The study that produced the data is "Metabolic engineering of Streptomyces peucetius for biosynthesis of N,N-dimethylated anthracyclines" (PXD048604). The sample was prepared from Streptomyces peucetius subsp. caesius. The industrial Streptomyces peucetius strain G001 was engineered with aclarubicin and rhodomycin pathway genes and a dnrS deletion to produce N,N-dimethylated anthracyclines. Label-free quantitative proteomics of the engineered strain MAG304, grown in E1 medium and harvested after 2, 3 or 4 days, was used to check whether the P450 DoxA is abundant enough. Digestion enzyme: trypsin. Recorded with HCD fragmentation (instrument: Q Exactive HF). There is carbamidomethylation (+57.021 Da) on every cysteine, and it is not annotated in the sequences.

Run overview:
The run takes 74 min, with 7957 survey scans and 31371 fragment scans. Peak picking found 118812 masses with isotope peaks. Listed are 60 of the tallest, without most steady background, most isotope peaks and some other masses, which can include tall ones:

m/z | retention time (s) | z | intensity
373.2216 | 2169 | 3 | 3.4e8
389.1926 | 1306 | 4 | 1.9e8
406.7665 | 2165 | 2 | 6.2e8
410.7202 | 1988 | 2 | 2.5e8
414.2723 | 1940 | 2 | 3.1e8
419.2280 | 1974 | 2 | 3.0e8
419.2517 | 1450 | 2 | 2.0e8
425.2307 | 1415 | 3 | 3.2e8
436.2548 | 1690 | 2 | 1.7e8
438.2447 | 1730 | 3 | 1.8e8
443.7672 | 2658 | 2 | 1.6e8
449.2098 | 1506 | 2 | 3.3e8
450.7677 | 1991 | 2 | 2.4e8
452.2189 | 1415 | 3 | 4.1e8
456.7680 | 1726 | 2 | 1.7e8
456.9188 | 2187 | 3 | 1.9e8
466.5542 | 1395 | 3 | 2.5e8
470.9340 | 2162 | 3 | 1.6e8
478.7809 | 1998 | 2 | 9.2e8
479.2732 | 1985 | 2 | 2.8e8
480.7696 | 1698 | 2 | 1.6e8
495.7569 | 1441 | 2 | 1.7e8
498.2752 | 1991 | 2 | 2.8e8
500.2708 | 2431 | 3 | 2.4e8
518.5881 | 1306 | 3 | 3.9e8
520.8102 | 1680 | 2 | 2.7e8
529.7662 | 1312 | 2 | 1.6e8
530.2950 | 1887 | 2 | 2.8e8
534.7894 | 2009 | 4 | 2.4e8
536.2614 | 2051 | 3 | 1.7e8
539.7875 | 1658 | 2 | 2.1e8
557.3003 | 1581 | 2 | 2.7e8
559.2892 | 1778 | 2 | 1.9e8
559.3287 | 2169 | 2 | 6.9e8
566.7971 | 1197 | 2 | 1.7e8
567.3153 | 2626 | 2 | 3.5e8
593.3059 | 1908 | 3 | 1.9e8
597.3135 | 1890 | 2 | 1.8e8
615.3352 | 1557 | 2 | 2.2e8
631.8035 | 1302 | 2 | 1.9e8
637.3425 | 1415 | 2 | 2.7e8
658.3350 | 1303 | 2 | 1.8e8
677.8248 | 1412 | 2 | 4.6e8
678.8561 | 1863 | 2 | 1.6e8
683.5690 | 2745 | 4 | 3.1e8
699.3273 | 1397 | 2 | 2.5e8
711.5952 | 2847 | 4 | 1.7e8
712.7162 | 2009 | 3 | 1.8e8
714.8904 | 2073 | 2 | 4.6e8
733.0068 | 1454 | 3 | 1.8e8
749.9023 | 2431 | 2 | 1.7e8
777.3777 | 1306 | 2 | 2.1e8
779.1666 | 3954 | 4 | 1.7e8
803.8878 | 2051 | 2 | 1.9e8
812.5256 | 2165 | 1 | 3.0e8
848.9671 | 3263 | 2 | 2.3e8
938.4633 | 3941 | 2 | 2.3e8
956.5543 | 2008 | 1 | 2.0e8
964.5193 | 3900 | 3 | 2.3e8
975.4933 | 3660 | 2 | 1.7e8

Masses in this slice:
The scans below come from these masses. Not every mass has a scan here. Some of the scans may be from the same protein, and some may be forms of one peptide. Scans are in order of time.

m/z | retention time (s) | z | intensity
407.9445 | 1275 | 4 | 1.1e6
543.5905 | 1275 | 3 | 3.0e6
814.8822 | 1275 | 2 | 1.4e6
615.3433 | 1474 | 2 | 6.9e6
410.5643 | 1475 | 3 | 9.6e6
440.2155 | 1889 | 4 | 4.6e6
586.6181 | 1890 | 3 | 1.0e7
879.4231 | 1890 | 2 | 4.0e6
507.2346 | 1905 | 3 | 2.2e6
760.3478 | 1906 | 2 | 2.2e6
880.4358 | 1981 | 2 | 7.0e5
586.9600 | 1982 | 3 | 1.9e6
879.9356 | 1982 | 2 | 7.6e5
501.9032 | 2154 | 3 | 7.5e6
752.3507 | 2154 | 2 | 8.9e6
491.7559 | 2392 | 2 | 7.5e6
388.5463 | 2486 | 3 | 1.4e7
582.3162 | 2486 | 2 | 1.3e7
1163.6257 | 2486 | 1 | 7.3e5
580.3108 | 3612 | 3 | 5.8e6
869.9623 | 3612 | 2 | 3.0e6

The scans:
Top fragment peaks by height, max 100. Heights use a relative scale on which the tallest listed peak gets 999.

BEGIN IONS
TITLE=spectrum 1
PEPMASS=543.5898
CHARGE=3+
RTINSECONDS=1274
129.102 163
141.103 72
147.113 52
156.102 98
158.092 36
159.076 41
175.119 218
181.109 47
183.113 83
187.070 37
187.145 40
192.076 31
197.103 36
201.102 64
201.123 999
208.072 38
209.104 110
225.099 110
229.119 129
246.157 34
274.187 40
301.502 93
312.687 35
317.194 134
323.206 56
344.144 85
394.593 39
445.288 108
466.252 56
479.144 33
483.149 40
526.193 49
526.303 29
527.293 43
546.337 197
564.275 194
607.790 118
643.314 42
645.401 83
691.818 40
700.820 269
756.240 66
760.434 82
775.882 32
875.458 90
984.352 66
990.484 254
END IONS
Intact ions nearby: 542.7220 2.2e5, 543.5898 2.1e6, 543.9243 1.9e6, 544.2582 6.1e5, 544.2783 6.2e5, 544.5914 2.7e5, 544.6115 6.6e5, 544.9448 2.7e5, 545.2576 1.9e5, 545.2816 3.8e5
Ranking:
  DIDASHDDDVTKAAR (0.99)
Protein: Multifunctional oxoglutarate decarboxylase/oxoglutarate dehydrogenase thiamine pyrophosphate-binding subunit/dihydrolipoyllysine-residue succinyltransferase subunit (OGH68_24680, A0ABY6IBF5)
Peaks accounted for: y1-NH3 (158.092), int(AS) (159.076), y1 (175.119), int(DA) (187.070), int(SH-CO) (197.103), a2 (201.123), int(SH) (225.099), b2 (229.119), y2 (246.157), y3 (317.194), y6++ (323.206), b3 (344.144), y4 (445.288), int(HDDD) (483.149), y5 (546.337), y10++ (564.275), y11++ (607.790), y12++ (643.314), y6 (645.401), y13-H2O++ (691.818), y13++ (700.820), y7 (760.434), y8 (875.458), b9 (984.352), y9 (990.484)

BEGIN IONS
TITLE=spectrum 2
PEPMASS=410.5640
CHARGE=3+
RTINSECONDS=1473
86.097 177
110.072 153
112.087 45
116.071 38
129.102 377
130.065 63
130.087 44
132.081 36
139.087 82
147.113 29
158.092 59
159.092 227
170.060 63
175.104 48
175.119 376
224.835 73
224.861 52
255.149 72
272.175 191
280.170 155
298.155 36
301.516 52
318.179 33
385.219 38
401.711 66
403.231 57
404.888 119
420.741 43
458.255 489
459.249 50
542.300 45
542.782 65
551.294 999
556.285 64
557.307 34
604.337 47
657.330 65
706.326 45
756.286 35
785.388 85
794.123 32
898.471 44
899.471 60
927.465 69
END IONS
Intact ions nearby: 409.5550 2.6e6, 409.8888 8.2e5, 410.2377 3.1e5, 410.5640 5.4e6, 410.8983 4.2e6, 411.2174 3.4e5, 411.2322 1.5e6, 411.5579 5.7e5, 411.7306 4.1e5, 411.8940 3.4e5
Ranking:
  KWLQDRVER (0.99)
Protein: Multifunctional oxoglutarate decarboxylase/oxoglutarate dehydrogenase thiamine pyrophosphate-binding subunit/dihydrolipoyllysine-residue succinyltransferase subunit (OGH68_24680, A0ABY6IBF5)
Peaks accounted for: immonium L/I (86.097), immonium R-NH3 (112.087), b2++ (158.092), immonium W (159.092), y1 (175.119), y4++ (280.170), b2-NH3 (298.155), y3-H2O (385.219), y6++ (401.711), y3 (403.231), parent-NH3+++ (404.888), y7++ (458.255), y4-NH3 (542.300), y8-NH3++ (542.782), y8++ (551.294), y5-NH3 (657.330), y6-NH3 (785.388), y7-NH3 (898.471)

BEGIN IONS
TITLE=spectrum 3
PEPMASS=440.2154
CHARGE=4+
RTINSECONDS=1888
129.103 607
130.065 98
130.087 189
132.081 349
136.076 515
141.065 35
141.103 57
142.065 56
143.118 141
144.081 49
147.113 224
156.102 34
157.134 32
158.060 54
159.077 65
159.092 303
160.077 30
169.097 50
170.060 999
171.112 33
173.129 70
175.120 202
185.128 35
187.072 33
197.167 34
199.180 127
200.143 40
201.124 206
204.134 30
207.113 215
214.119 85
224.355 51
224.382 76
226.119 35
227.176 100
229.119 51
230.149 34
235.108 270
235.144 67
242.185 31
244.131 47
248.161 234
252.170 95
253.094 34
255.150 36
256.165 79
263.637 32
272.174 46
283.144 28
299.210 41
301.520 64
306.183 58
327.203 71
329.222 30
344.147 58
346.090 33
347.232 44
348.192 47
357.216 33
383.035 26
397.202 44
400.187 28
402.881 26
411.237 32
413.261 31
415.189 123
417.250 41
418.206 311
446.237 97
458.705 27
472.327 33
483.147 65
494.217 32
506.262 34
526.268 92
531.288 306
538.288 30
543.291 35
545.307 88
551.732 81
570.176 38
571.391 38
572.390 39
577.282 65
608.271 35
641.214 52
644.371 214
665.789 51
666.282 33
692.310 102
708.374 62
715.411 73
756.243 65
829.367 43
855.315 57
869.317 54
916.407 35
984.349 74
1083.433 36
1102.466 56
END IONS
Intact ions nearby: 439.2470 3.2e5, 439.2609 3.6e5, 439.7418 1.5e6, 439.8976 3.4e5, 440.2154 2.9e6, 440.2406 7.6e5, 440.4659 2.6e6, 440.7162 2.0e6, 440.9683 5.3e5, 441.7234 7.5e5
Ranking:
  WLKDIDASHDDDVTK (0.99)
Protein: Multifunctional oxoglutarate decarboxylase/oxoglutarate dehydrogenase thiamine pyrophosphate-binding subunit/dihydrolipoyllysine-residue succinyltransferase subunit (OGH68_24680, A0ABY6IBF5)
Peaks accounted for: y1-H2O (129.103), y1-NH3 (130.087), y1 (147.113), immonium W (159.092), y2-H2O (230.149), y2 (248.161), b4-NH3++ (263.637), a2 (272.174), y3-H2O (329.222), int(DID) (344.147), int(DDD) (346.090), y3 (347.232), int(LKD) (357.216), b3-NH3 (411.237), y7++ (415.189), y8++ (458.705), int(HDDD) (483.147), y9++ (494.217), b4-NH3 (526.268), b4 (543.291), y10++ (551.732), y5 (577.282), y11++ (608.271), y12++ (665.789), y6 (692.310), y7 (829.367), y8 (916.407), y10 (1102.466)
Likely interfering peptide: YAIIGGER, charge 2, m/z 439.74; its peaks: y1 (175.120), b2 (235.108), b3 (348.192), y4 (418.206), y5 (531.288), y6 (644.371), y7 (715.411)

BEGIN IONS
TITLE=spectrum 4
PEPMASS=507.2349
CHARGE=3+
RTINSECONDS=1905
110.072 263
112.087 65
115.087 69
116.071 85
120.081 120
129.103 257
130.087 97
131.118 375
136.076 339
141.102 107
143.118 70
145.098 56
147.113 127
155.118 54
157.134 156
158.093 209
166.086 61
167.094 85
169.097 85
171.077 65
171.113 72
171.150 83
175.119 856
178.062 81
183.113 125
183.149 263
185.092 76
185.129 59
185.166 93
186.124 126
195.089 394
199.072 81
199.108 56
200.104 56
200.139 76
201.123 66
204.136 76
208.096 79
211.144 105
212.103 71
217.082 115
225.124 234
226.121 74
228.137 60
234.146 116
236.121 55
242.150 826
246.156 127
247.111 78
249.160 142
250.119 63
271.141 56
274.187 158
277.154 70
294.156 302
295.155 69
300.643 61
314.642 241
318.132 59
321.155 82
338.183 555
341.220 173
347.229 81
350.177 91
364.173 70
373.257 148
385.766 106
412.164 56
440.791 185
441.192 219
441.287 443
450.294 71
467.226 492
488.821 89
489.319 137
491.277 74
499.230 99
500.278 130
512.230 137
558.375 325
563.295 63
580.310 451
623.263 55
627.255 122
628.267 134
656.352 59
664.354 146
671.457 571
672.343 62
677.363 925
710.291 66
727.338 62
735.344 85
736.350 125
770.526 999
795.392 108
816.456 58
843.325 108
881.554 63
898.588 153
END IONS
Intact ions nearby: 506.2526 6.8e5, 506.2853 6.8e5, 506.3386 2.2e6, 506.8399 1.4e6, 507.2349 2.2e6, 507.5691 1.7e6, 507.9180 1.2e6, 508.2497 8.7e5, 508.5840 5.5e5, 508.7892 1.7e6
Ranking:
  GHVM[Oxidation]ADTDPLEYR (0.99)
Protein: Multifunctional oxoglutarate decarboxylase/oxoglutarate dehydrogenase thiamine pyrophosphate-binding subunit/dihydrolipoyllysine-residue succinyltransferase subunit (OGH68_24680, A0ABY6IBF5)
Peaks accounted for: immonium H (110.072), immonium R-NH3 (112.087), immonium Y (136.076), y1-NH3 (158.093), a2 (167.094), y1 (175.119), b2 (195.089), b3 (294.156), y2-NH3 (321.155), y2 (338.183), b4 (441.192), y3 (467.226), b5 (512.230), y4 (580.310), b6 (627.255), y5 (677.363), b7-H2O (710.291), b8 (843.325)
Likely interfering peptide: PTYHEVMTTDLSK, charge 3, m/z 507.92; its peaks: y1 (147.113), b2 (199.108), y2 (234.146), y3 (347.229), b4 (499.230), y6 (664.354), b6 (727.338), y7 (795.392)

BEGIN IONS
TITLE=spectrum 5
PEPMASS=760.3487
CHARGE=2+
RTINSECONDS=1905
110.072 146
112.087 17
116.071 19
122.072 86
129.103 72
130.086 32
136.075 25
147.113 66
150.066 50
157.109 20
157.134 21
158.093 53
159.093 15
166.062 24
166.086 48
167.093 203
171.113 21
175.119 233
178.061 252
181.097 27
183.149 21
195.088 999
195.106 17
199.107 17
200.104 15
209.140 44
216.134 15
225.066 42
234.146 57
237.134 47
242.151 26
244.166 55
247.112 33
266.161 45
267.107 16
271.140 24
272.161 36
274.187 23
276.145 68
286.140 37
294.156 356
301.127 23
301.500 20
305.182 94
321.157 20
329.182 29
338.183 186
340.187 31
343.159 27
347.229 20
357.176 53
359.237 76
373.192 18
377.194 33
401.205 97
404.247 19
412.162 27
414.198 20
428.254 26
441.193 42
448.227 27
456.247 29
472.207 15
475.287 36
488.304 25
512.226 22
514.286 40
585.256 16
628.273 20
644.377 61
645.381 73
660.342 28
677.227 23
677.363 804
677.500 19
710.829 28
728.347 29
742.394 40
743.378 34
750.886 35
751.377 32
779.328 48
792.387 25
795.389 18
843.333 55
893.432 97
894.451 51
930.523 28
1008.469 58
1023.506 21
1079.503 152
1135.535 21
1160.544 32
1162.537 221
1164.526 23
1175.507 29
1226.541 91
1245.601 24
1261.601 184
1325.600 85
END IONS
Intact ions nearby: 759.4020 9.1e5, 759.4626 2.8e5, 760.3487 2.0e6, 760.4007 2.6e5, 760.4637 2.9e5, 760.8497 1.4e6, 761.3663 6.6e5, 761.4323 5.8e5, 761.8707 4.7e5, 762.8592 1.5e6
The same neutral mass as scan 4, in a different charge state and at about the same time. The peaks in common include scan 4's b2, b3, b4, b5, b8, y1, y2 and y5.
Ranking:
  GHVM[Oxidation]ADTDPLEYR (0.99)
Protein: Multifunctional oxoglutarate decarboxylase/oxoglutarate dehydrogenase thiamine pyrophosphate-binding subunit/dihydrolipoyllysine-residue succinyltransferase subunit (OGH68_24680, A0ABY6IBF5)
Peaks accounted for: immonium H (110.072), immonium R-NH3 (112.087), immonium Y (136.075), y1-H2O (157.109), y1-NH3 (158.093), a2 (167.093), y1 (175.119), b2 (195.088), int(HV-CO) (209.140), int(HV) (237.134), int(VM[Oxidation]) (247.112), a3 (266.161), b3-H2O (276.145), b3 (294.156), y2-NH3 (321.157), y2 (338.183), int(PLE) (340.187), b4-CH4SO (377.194), b4 (441.193), b5 (512.226), y5-NH3 (660.342), y5 (677.363), parent-CH4SO++ (728.347), b8-CH4SO (779.328), y6 (792.387), b8 (843.333), y7 (893.432), y8 (1008.469), y9 (1079.503), y10-CH4SO (1162.537), y10 (1226.541), y11-CH4SO (1261.601), y11 (1325.600)

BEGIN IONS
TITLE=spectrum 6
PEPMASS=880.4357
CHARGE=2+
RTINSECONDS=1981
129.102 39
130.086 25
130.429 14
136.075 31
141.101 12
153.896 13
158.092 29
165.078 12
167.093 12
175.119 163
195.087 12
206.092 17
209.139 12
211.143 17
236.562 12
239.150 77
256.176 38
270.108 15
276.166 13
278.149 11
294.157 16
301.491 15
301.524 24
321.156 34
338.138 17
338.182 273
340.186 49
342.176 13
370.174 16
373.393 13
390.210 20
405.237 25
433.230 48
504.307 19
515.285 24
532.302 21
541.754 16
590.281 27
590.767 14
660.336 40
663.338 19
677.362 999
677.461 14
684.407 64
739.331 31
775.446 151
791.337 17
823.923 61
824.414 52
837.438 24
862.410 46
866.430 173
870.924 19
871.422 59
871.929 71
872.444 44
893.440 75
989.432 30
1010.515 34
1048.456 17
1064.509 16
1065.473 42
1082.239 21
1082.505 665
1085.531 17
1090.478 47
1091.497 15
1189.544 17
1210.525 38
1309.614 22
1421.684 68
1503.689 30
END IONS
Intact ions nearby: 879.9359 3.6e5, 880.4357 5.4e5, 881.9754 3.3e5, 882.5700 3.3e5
Ranking:
  VRGHVMADTDPLEYR at M+1 (0.99)
Protein: Multifunctional oxoglutarate decarboxylase/oxoglutarate dehydrogenase thiamine pyrophosphate-binding subunit/dihydrolipoyllysine-residue succinyltransferase subunit (OGH68_24680, A0ABY6IBF5)
Peaks accounted for: immonium Y (136.075), y1-NH3 (158.092), int(GH-CO) (167.093), y1 (175.119), int(GH) (195.087), int(PL) (211.143), b2-NH3 (239.150), b2 (256.176), int(GHV) (294.157), y2-NH3 (321.156), y2 (338.182), int(PLE) (340.186), b4-NH3 (433.230), b5-NH3 (532.302), b10++ (541.754), b11++ (590.281), y5-NH3 (660.336), b6-NH3 (663.338), y5 (677.362), b8 (866.430), parent-H2O++ (870.924), parent-NH3++ (871.422), parent-NH3++ isotope (871.929), y7 (893.440), b10-NH3 (1065.473), b10 (1082.505), y11 (1309.614), b13 (1421.684), y13 (1503.689)

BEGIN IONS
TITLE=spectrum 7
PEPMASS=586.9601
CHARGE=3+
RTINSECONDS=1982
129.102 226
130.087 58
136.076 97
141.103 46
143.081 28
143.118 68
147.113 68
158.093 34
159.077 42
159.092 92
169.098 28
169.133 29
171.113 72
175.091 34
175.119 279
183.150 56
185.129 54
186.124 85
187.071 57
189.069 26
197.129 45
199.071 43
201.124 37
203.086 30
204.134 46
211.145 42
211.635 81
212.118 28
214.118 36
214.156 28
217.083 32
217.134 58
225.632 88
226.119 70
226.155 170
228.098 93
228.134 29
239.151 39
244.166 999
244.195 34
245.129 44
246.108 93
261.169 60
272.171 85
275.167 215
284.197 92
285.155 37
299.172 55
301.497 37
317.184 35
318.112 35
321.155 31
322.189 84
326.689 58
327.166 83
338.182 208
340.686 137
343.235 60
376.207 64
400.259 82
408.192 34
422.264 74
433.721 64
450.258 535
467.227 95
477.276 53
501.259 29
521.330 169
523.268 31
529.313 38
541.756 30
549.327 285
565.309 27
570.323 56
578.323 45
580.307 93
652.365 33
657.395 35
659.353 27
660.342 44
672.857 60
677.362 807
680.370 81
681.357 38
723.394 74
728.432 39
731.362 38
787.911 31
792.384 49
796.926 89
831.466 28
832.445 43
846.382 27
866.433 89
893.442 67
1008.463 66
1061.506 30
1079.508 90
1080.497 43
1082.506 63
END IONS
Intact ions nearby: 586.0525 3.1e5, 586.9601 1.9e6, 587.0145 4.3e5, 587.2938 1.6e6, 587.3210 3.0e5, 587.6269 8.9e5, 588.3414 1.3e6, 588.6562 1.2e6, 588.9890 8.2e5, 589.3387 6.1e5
Against scan 4, this peptide measures about 239.18 Da heavier. Shared peaks include that scan's y1, y2, y3, y4 and y5. Moved by the same mass: scan 4's b4 to 680.370 (b6 here), b6 to 866.433 (b8 here), b8 to 1082.506 (b10 here).
Ranking:
  VRGHVMADTDPLEYR (0.99)
Protein: Multifunctional oxoglutarate decarboxylase/oxoglutarate dehydrogenase thiamine pyrophosphate-binding subunit/dihydrolipoyllysine-residue succinyltransferase subunit (OGH68_24680, A0ABY6IBF5)
Peaks accounted for: immonium Y (136.076), y1-NH3 (158.093), int(AD-CO) (159.077), int(MA-CO) (175.091), y1 (175.119), int(PL-CO) (183.150), int(AD) (187.071), int(DT-H2O) (199.071), int(MA) (203.086), int(PL) (211.145), int(DT) (217.083), b4++ (225.632), b2-NH3 (239.151), b5++ (275.167), int(MAD) (318.112), y2-NH3 (321.155), y2 (338.182), b6++ (340.686), b7++ (376.207), a4 (422.264), b8++ (433.721), b4 (450.258), y3 (467.227), a5 (521.330), b10++ (541.756), b5 (549.327), y4 (580.307), y5-H2O (659.353), y5-NH3 (660.342), y5 (677.362), b6 (680.370), y6 (792.384), b8 (866.433), y7 (893.442), y8 (1008.463), y9-H2O (1061.506), y9 (1079.508), b10 (1082.506)

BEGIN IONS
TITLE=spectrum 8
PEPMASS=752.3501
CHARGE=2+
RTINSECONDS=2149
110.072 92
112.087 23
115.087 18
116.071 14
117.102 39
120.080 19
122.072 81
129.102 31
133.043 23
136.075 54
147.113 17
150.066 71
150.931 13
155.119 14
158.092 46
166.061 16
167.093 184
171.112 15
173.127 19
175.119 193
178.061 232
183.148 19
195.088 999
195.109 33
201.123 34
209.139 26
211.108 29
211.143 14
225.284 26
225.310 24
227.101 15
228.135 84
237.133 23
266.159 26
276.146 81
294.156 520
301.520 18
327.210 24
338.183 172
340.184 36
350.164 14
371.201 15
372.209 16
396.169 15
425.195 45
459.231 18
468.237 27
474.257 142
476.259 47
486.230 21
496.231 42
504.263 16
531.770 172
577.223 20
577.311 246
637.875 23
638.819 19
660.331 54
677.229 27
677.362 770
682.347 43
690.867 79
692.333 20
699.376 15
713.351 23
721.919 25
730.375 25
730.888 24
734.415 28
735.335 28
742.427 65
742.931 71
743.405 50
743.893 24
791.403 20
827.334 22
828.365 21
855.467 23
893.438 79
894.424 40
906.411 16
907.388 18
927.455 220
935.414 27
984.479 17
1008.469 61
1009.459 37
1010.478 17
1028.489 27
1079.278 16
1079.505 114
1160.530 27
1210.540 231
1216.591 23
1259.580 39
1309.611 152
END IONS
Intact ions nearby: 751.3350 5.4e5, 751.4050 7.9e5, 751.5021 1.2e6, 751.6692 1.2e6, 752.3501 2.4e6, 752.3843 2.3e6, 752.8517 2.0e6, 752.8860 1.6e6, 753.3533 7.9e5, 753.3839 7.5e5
Relative to scan 5, the neutral mass is about 16.00 Da lighter. Recurring here: scan 5's b2, b3, y1, y2, y5, y7, y8 and y9. Moved by the same mass: that scan's b4 to 425.195, b5 to 496.231, b8 to 827.334, y10 to 1210.540, y11 to 1309.611.
Ranking:
  GHVMADTDPLEYR (0.99)
Protein: Multifunctional oxoglutarate decarboxylase/oxoglutarate dehydrogenase thiamine pyrophosphate-binding subunit/dihydrolipoyllysine-residue succinyltransferase subunit (OGH68_24680, A0ABY6IBF5)
Peaks accounted for: immonium H (110.072), immonium R-NH3 (112.087), immonium Y (136.075), y1-NH3 (158.092), a2 (167.093), y1 (175.119), int(PL-CO) (183.148), b2 (195.088), int(HV-CO) (209.139), int(PL) (211.143), int(HV) (237.133), a3 (266.159), b3-H2O (276.146), b3 (294.156), y2 (338.183), int(PLE) (340.184), b4 (425.195), a5 (468.237), b5 (496.231), y5-NH3 (660.331), y5 (677.362), b8 (827.334), y7 (893.438), y8 (1008.469), y9 (1079.505), y10 (1210.540), y11 (1309.611)

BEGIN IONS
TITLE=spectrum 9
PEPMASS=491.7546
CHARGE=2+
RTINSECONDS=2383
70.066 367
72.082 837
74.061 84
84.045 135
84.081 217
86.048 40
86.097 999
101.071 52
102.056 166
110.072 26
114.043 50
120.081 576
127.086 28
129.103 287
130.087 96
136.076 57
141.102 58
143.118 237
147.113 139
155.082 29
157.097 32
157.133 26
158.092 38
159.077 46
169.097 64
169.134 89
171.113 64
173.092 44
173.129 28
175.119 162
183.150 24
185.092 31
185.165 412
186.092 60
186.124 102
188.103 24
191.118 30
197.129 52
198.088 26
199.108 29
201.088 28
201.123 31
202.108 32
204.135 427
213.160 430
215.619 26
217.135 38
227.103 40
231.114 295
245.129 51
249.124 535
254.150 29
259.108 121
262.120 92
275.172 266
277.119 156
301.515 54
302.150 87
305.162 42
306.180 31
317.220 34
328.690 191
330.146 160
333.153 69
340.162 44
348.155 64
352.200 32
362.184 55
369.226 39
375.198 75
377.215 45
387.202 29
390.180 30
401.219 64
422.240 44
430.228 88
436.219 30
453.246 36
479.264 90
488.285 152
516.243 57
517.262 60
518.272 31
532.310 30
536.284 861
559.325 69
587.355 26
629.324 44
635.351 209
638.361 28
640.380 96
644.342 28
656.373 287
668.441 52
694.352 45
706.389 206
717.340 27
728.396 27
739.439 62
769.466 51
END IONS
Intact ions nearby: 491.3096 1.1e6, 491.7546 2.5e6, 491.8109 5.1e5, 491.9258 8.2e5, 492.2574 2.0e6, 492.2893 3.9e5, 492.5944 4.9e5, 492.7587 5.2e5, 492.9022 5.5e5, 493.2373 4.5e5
Ranking:
  EFAVGGFAGK (0.99)
Protein: Multifunctional oxoglutarate decarboxylase/oxoglutarate dehydrogenase thiamine pyrophosphate-binding subunit/dihydrolipoyllysine-residue succinyltransferase subunit (OGH68_24680, A0ABY6IBF5)
Peaks accounted for: immonium V (72.082), immonium E-H2O (84.045), immonium K-NH3 (84.081), a1 (102.056), immonium F (120.081), y1-H2O (129.103), y1-NH3 (130.087), int(AV-CO) (143.118), y1 (147.113), int(VG) (157.097), int(AV) (171.113), y2-H2O (186.124), y2 (204.135), a2 (249.124), b2-H2O (259.108), int(GGF) (262.120), y3 (275.172), b2 (277.119), b3-H2O (330.146), b3 (348.155), y4 (422.240), y5 (479.264), y6 (536.284), y7 (635.351), y8 (706.389)
Likely interfering peptide: TREELEEVLAER, charge 3, m/z 491.92; its peaks: y1 (175.119), y3 (375.198), y4 (488.285), b4 (516.243), y5 (587.355), b5 (629.324)

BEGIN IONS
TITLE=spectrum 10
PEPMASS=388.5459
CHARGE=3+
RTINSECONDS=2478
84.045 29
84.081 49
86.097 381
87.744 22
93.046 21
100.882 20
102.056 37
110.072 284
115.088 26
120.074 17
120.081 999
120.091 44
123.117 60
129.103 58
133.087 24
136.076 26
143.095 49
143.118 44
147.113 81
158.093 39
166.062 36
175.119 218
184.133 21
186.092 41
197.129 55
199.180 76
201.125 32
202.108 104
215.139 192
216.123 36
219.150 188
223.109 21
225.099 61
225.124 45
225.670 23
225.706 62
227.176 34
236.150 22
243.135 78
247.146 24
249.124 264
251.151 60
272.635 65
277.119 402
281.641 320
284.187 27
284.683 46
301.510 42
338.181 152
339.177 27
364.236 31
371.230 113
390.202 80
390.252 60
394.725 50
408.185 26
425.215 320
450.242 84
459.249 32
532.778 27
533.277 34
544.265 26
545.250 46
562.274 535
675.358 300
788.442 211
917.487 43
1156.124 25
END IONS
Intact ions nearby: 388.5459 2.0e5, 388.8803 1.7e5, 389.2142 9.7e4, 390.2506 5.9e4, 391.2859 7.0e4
Ranking:
  VFELIHSYR (0.99)
Protein: Multifunctional oxoglutarate decarboxylase/oxoglutarate dehydrogenase thiamine pyrophosphate-binding subunit/dihydrolipoyllysine-residue succinyltransferase subunit (OGH68_24680, A0ABY6IBF5)
Peaks accounted for: immonium E-H2O (84.045), immonium L/I (86.097), immonium E (102.056), immonium H (110.072), immonium F (120.081), immonium Y (136.076), y1-NH3 (158.093), y1 (175.119), int(LI-CO) (199.180), int(EL-CO) (215.139), a2 (219.150), int(HS) (225.099), int(EL-H2O) (225.124), int(LI) (227.176), int(EL) (243.135), b2 (247.146), int(FE-CO) (249.124), int(IH) (251.151), y4-H2O++ (272.635), int(FE) (277.119), y4++ (281.641), y2 (338.181), int(LIH) (364.236), int(FEL) (390.202), y6++ (394.725), y3-NH3 (408.185), y3 (425.215), y7-H2O++ (450.242), y7++ (459.249), y8++ (532.778), y8++ isotope (533.277), y4-H2O (544.265), y4-NH3 (545.250), y4 (562.274), y5 (675.358), y6 (788.442), y7 (917.487)

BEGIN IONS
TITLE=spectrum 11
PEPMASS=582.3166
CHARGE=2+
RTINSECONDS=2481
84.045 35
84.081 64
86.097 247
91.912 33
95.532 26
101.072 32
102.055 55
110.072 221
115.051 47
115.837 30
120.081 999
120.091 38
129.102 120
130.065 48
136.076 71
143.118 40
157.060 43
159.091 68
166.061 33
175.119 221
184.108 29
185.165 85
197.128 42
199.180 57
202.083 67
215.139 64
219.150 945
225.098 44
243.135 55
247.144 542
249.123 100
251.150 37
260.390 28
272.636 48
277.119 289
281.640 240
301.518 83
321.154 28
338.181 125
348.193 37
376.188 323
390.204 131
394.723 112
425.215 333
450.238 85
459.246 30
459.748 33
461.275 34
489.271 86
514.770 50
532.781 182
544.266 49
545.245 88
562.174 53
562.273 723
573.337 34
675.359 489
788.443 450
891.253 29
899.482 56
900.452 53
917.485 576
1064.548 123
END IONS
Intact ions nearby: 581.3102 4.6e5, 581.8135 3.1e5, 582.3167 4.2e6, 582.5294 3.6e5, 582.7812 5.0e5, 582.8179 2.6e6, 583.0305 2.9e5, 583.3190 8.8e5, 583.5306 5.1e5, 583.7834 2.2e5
The same neutral mass as scan 10, at another charge and at about the same time. Recurring here: scan 10's y4, y4++, y5, y6, y6++, y7, y7++ and y8++.
Ranking:
  VFELIHSYR (0.99)
Protein: Multifunctional oxoglutarate decarboxylase/oxoglutarate dehydrogenase thiamine pyrophosphate-binding subunit/dihydrolipoyllysine-residue succinyltransferase subunit (OGH68_24680, A0ABY6IBF5)
Peaks accounted for: immonium E-H2O (84.045), immonium L/I (86.097), immonium E (102.055), immonium H (110.072), immonium F (120.081), immonium Y (136.076), y1 (175.119), int(EL-CO) (215.139), a2 (219.150), int(HS) (225.098), int(EL) (243.135), b2 (247.144), int(FE-CO) (249.123), int(IH) (251.150), y4-H2O++ (272.636), int(FE) (277.119), y4++ (281.640), y2-NH3 (321.154), y2 (338.181), a3 (348.193), b3 (376.188), int(FEL) (390.204), y6++ (394.723), y3 (425.215), y7-H2O++ (450.238), y7++ (459.246), y7++ isotope (459.748), a4 (461.275), b4 (489.271), y8++ (532.781), y4-H2O (544.266), y4-NH3 (545.245), y4 (562.273), y5 (675.359), y6 (788.443), y7-H2O (899.482), y7-NH3 (900.452), y7 (917.485), y8 (1064.548)

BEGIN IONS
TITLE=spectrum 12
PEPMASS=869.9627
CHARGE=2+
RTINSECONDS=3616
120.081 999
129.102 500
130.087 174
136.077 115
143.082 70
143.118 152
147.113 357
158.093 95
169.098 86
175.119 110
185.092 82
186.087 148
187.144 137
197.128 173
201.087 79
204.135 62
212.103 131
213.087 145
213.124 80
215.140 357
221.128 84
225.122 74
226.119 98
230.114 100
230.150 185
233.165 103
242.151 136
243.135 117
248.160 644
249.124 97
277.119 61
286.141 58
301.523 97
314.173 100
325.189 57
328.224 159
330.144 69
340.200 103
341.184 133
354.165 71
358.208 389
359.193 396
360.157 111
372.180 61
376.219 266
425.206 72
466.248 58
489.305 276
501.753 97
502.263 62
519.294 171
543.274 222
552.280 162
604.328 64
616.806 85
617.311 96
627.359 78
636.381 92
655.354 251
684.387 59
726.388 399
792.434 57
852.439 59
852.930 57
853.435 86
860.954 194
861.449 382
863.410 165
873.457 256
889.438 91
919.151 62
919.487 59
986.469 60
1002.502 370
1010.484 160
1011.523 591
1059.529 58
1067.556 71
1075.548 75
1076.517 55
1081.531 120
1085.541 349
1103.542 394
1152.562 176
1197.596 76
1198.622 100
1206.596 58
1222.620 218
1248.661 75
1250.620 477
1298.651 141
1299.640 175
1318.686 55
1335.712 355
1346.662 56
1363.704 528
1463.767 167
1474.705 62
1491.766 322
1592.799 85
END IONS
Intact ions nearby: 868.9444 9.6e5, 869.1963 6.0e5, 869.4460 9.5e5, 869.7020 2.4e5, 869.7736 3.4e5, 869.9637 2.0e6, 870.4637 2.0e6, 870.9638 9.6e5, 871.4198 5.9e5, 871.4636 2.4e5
Ranking:
  RLNAAEAFETFLQTK (0.99)
Protein: Multifunctional oxoglutarate decarboxylase/oxoglutarate dehydrogenase thiamine pyrophosphate-binding subunit/dihydrolipoyllysine-residue succinyltransferase subunit (OGH68_24680, A0ABY6IBF5)
Peaks accounted for: immonium F (120.081), y1-H2O (129.102), y1-NH3 (130.087), int(AA) (143.082), y1 (147.113), int(NA-CO) (158.093), int(NA) (186.087), int(AE) (201.087), int(QT-H2O) (212.103), int(TF-CO) (221.128), int(QT) (230.114), y2-H2O (230.150), int(LQ) (242.151), y2 (248.160), int(TF) (249.124), int(FE) (277.119), y3-H2O (358.208), y3-NH3 (359.193), y3 (376.219), y4 (489.305), b9++ (501.753), b10-H2O++ (543.274), b10++ (552.280), b11-H2O++ (616.806), b11-H2O++ isotope (617.311), a6 (627.359), y5 (636.381), b6 (655.354), b7 (726.388), parent-H2O++ (860.954), parent-NH3++ (861.449), b8 (873.457), b9 (1002.502), y9-NH3 (1067.556), a10 (1075.548), b10-H2O (1085.541), b10 (1103.542), a11 (1222.620), b11 (1250.620), a12 (1335.712), b12-NH3 (1346.662), b12 (1363.704), a13 (1463.767), b13 (1491.766), b14 (1592.799)

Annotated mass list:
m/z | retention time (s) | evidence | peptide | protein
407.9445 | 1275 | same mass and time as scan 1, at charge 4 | DIDASHDDDVTKAAR | Multifunctional oxoglutarate decarboxylase/oxoglutarate dehydrogenase thiamine pyrophosphate-binding subunit/dihydrolipoyllysine-residue succinyltransferase subunit (A0ABY6IBF5)
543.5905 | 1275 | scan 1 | DIDASHDDDVTKAAR | Multifunctional oxoglutarate decarboxylase/oxoglutarate dehydrogenase thiamine pyrophosphate-binding subunit/dihydrolipoyllysine-residue succinyltransferase subunit (A0ABY6IBF5)
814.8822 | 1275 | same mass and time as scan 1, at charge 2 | DIDASHDDDVTKAAR | Multifunctional oxoglutarate decarboxylase/oxoglutarate dehydrogenase thiamine pyrophosphate-binding subunit/dihydrolipoyllysine-residue succinyltransferase subunit (A0ABY6IBF5)
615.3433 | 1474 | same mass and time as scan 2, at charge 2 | KWLQDRVER | Multifunctional oxoglutarate decarboxylase/oxoglutarate dehydrogenase thiamine pyrophosphate-binding subunit/dihydrolipoyllysine-residue succinyltransferase subunit (A0ABY6IBF5)
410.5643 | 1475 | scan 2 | KWLQDRVER | Multifunctional oxoglutarate decarboxylase/oxoglutarate dehydrogenase thiamine pyrophosphate-binding subunit/dihydrolipoyllysine-residue succinyltransferase subunit (A0ABY6IBF5)
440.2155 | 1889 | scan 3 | WLKDIDASHDDDVTK | Multifunctional oxoglutarate decarboxylase/oxoglutarate dehydrogenase thiamine pyrophosphate-binding subunit/dihydrolipoyllysine-residue succinyltransferase subunit (A0ABY6IBF5)
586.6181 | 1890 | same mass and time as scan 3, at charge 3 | WLKDIDASHDDDVTK | Multifunctional oxoglutarate decarboxylase/oxoglutarate dehydrogenase thiamine pyrophosphate-binding subunit/dihydrolipoyllysine-residue succinyltransferase subunit (A0ABY6IBF5)
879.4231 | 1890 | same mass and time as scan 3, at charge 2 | WLKDIDASHDDDVTK | Multifunctional oxoglutarate decarboxylase/oxoglutarate dehydrogenase thiamine pyrophosphate-binding subunit/dihydrolipoyllysine-residue succinyltransferase subunit (A0ABY6IBF5)
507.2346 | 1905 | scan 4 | GHVM[Oxidation]ADTDPLEYR | Multifunctional oxoglutarate decarboxylase/oxoglutarate dehydrogenase thiamine pyrophosphate-binding subunit/dihydrolipoyllysine-residue succinyltransferase subunit (A0ABY6IBF5)
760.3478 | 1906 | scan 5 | GHVM[Oxidation]ADTDPLEYR | Multifunctional oxoglutarate decarboxylase/oxoglutarate dehydrogenase thiamine pyrophosphate-binding subunit/dihydrolipoyllysine-residue succinyltransferase subunit (A0ABY6IBF5)
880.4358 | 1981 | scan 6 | VRGHVMADTDPLEYR at M+1 | Multifunctional oxoglutarate decarboxylase/oxoglutarate dehydrogenase thiamine pyrophosphate-binding subunit/dihydrolipoyllysine-residue succinyltransferase subunit (A0ABY6IBF5)
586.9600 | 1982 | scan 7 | VRGHVMADTDPLEYR | Multifunctional oxoglutarate decarboxylase/oxoglutarate dehydrogenase thiamine pyrophosphate-binding subunit/dihydrolipoyllysine-residue succinyltransferase subunit (A0ABY6IBF5)
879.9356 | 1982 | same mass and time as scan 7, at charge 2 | VRGHVMADTDPLEYR | Multifunctional oxoglutarate decarboxylase/oxoglutarate dehydrogenase thiamine pyrophosphate-binding subunit/dihydrolipoyllysine-residue succinyltransferase subunit (A0ABY6IBF5)
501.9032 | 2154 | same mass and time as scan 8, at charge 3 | GHVMADTDPLEYR | Multifunctional oxoglutarate decarboxylase/oxoglutarate dehydrogenase thiamine pyrophosphate-binding subunit/dihydrolipoyllysine-residue succinyltransferase subunit (A0ABY6IBF5)
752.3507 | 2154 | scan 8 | GHVMADTDPLEYR | Multifunctional oxoglutarate decarboxylase/oxoglutarate dehydrogenase thiamine pyrophosphate-binding subunit/dihydrolipoyllysine-residue succinyltransferase subunit (A0ABY6IBF5)
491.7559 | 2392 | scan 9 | EFAVGGFAGK | Multifunctional oxoglutarate decarboxylase/oxoglutarate dehydrogenase thiamine pyrophosphate-binding subunit/dihydrolipoyllysine-residue succinyltransferase subunit (A0ABY6IBF5)
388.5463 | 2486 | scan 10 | VFELIHSYR | Multifunctional oxoglutarate decarboxylase/oxoglutarate dehydrogenase thiamine pyrophosphate-binding subunit/dihydrolipoyllysine-residue succinyltransferase subunit (A0ABY6IBF5)
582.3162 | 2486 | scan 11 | VFELIHSYR | Multifunctional oxoglutarate decarboxylase/oxoglutarate dehydrogenase thiamine pyrophosphate-binding subunit/dihydrolipoyllysine-residue succinyltransferase subunit (A0ABY6IBF5)
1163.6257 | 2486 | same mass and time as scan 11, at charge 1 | VFELIHSYR | Multifunctional oxoglutarate decarboxylase/oxoglutarate dehydrogenase thiamine pyrophosphate-binding subunit/dihydrolipoyllysine-residue succinyltransferase subunit (A0ABY6IBF5)
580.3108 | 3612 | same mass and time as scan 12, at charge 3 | RLNAAEAFETFLQTK | Multifunctional oxoglutarate decarboxylase/oxoglutarate dehydrogenase thiamine pyrophosphate-binding subunit/dihydrolipoyllysine-residue succinyltransferase subunit (A0ABY6IBF5)
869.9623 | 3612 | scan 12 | RLNAAEAFETFLQTK | Multifunctional oxoglutarate decarboxylase/oxoglutarate dehydrogenase thiamine pyrophosphate-binding subunit/dihydrolipoyllysine-residue succinyltransferase subunit (A0ABY6IBF5)

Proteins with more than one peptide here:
- Scans 1, 2, 3, 4, 5, 6, 7, 8, 9, 10, 11 and 12: 8 peptides of Multifunctional oxoglutarate decarboxylase/oxoglutarate dehydrogenase thiamine pyrophosphate-binding subunit/dihydrolipoyllysine-residue succinyltransferase subunit (OGH68_24680, A0ABY6IBF5). These scans cover residues 398-439, 461-470, 504-512 and 528-542 of its 1261 residues.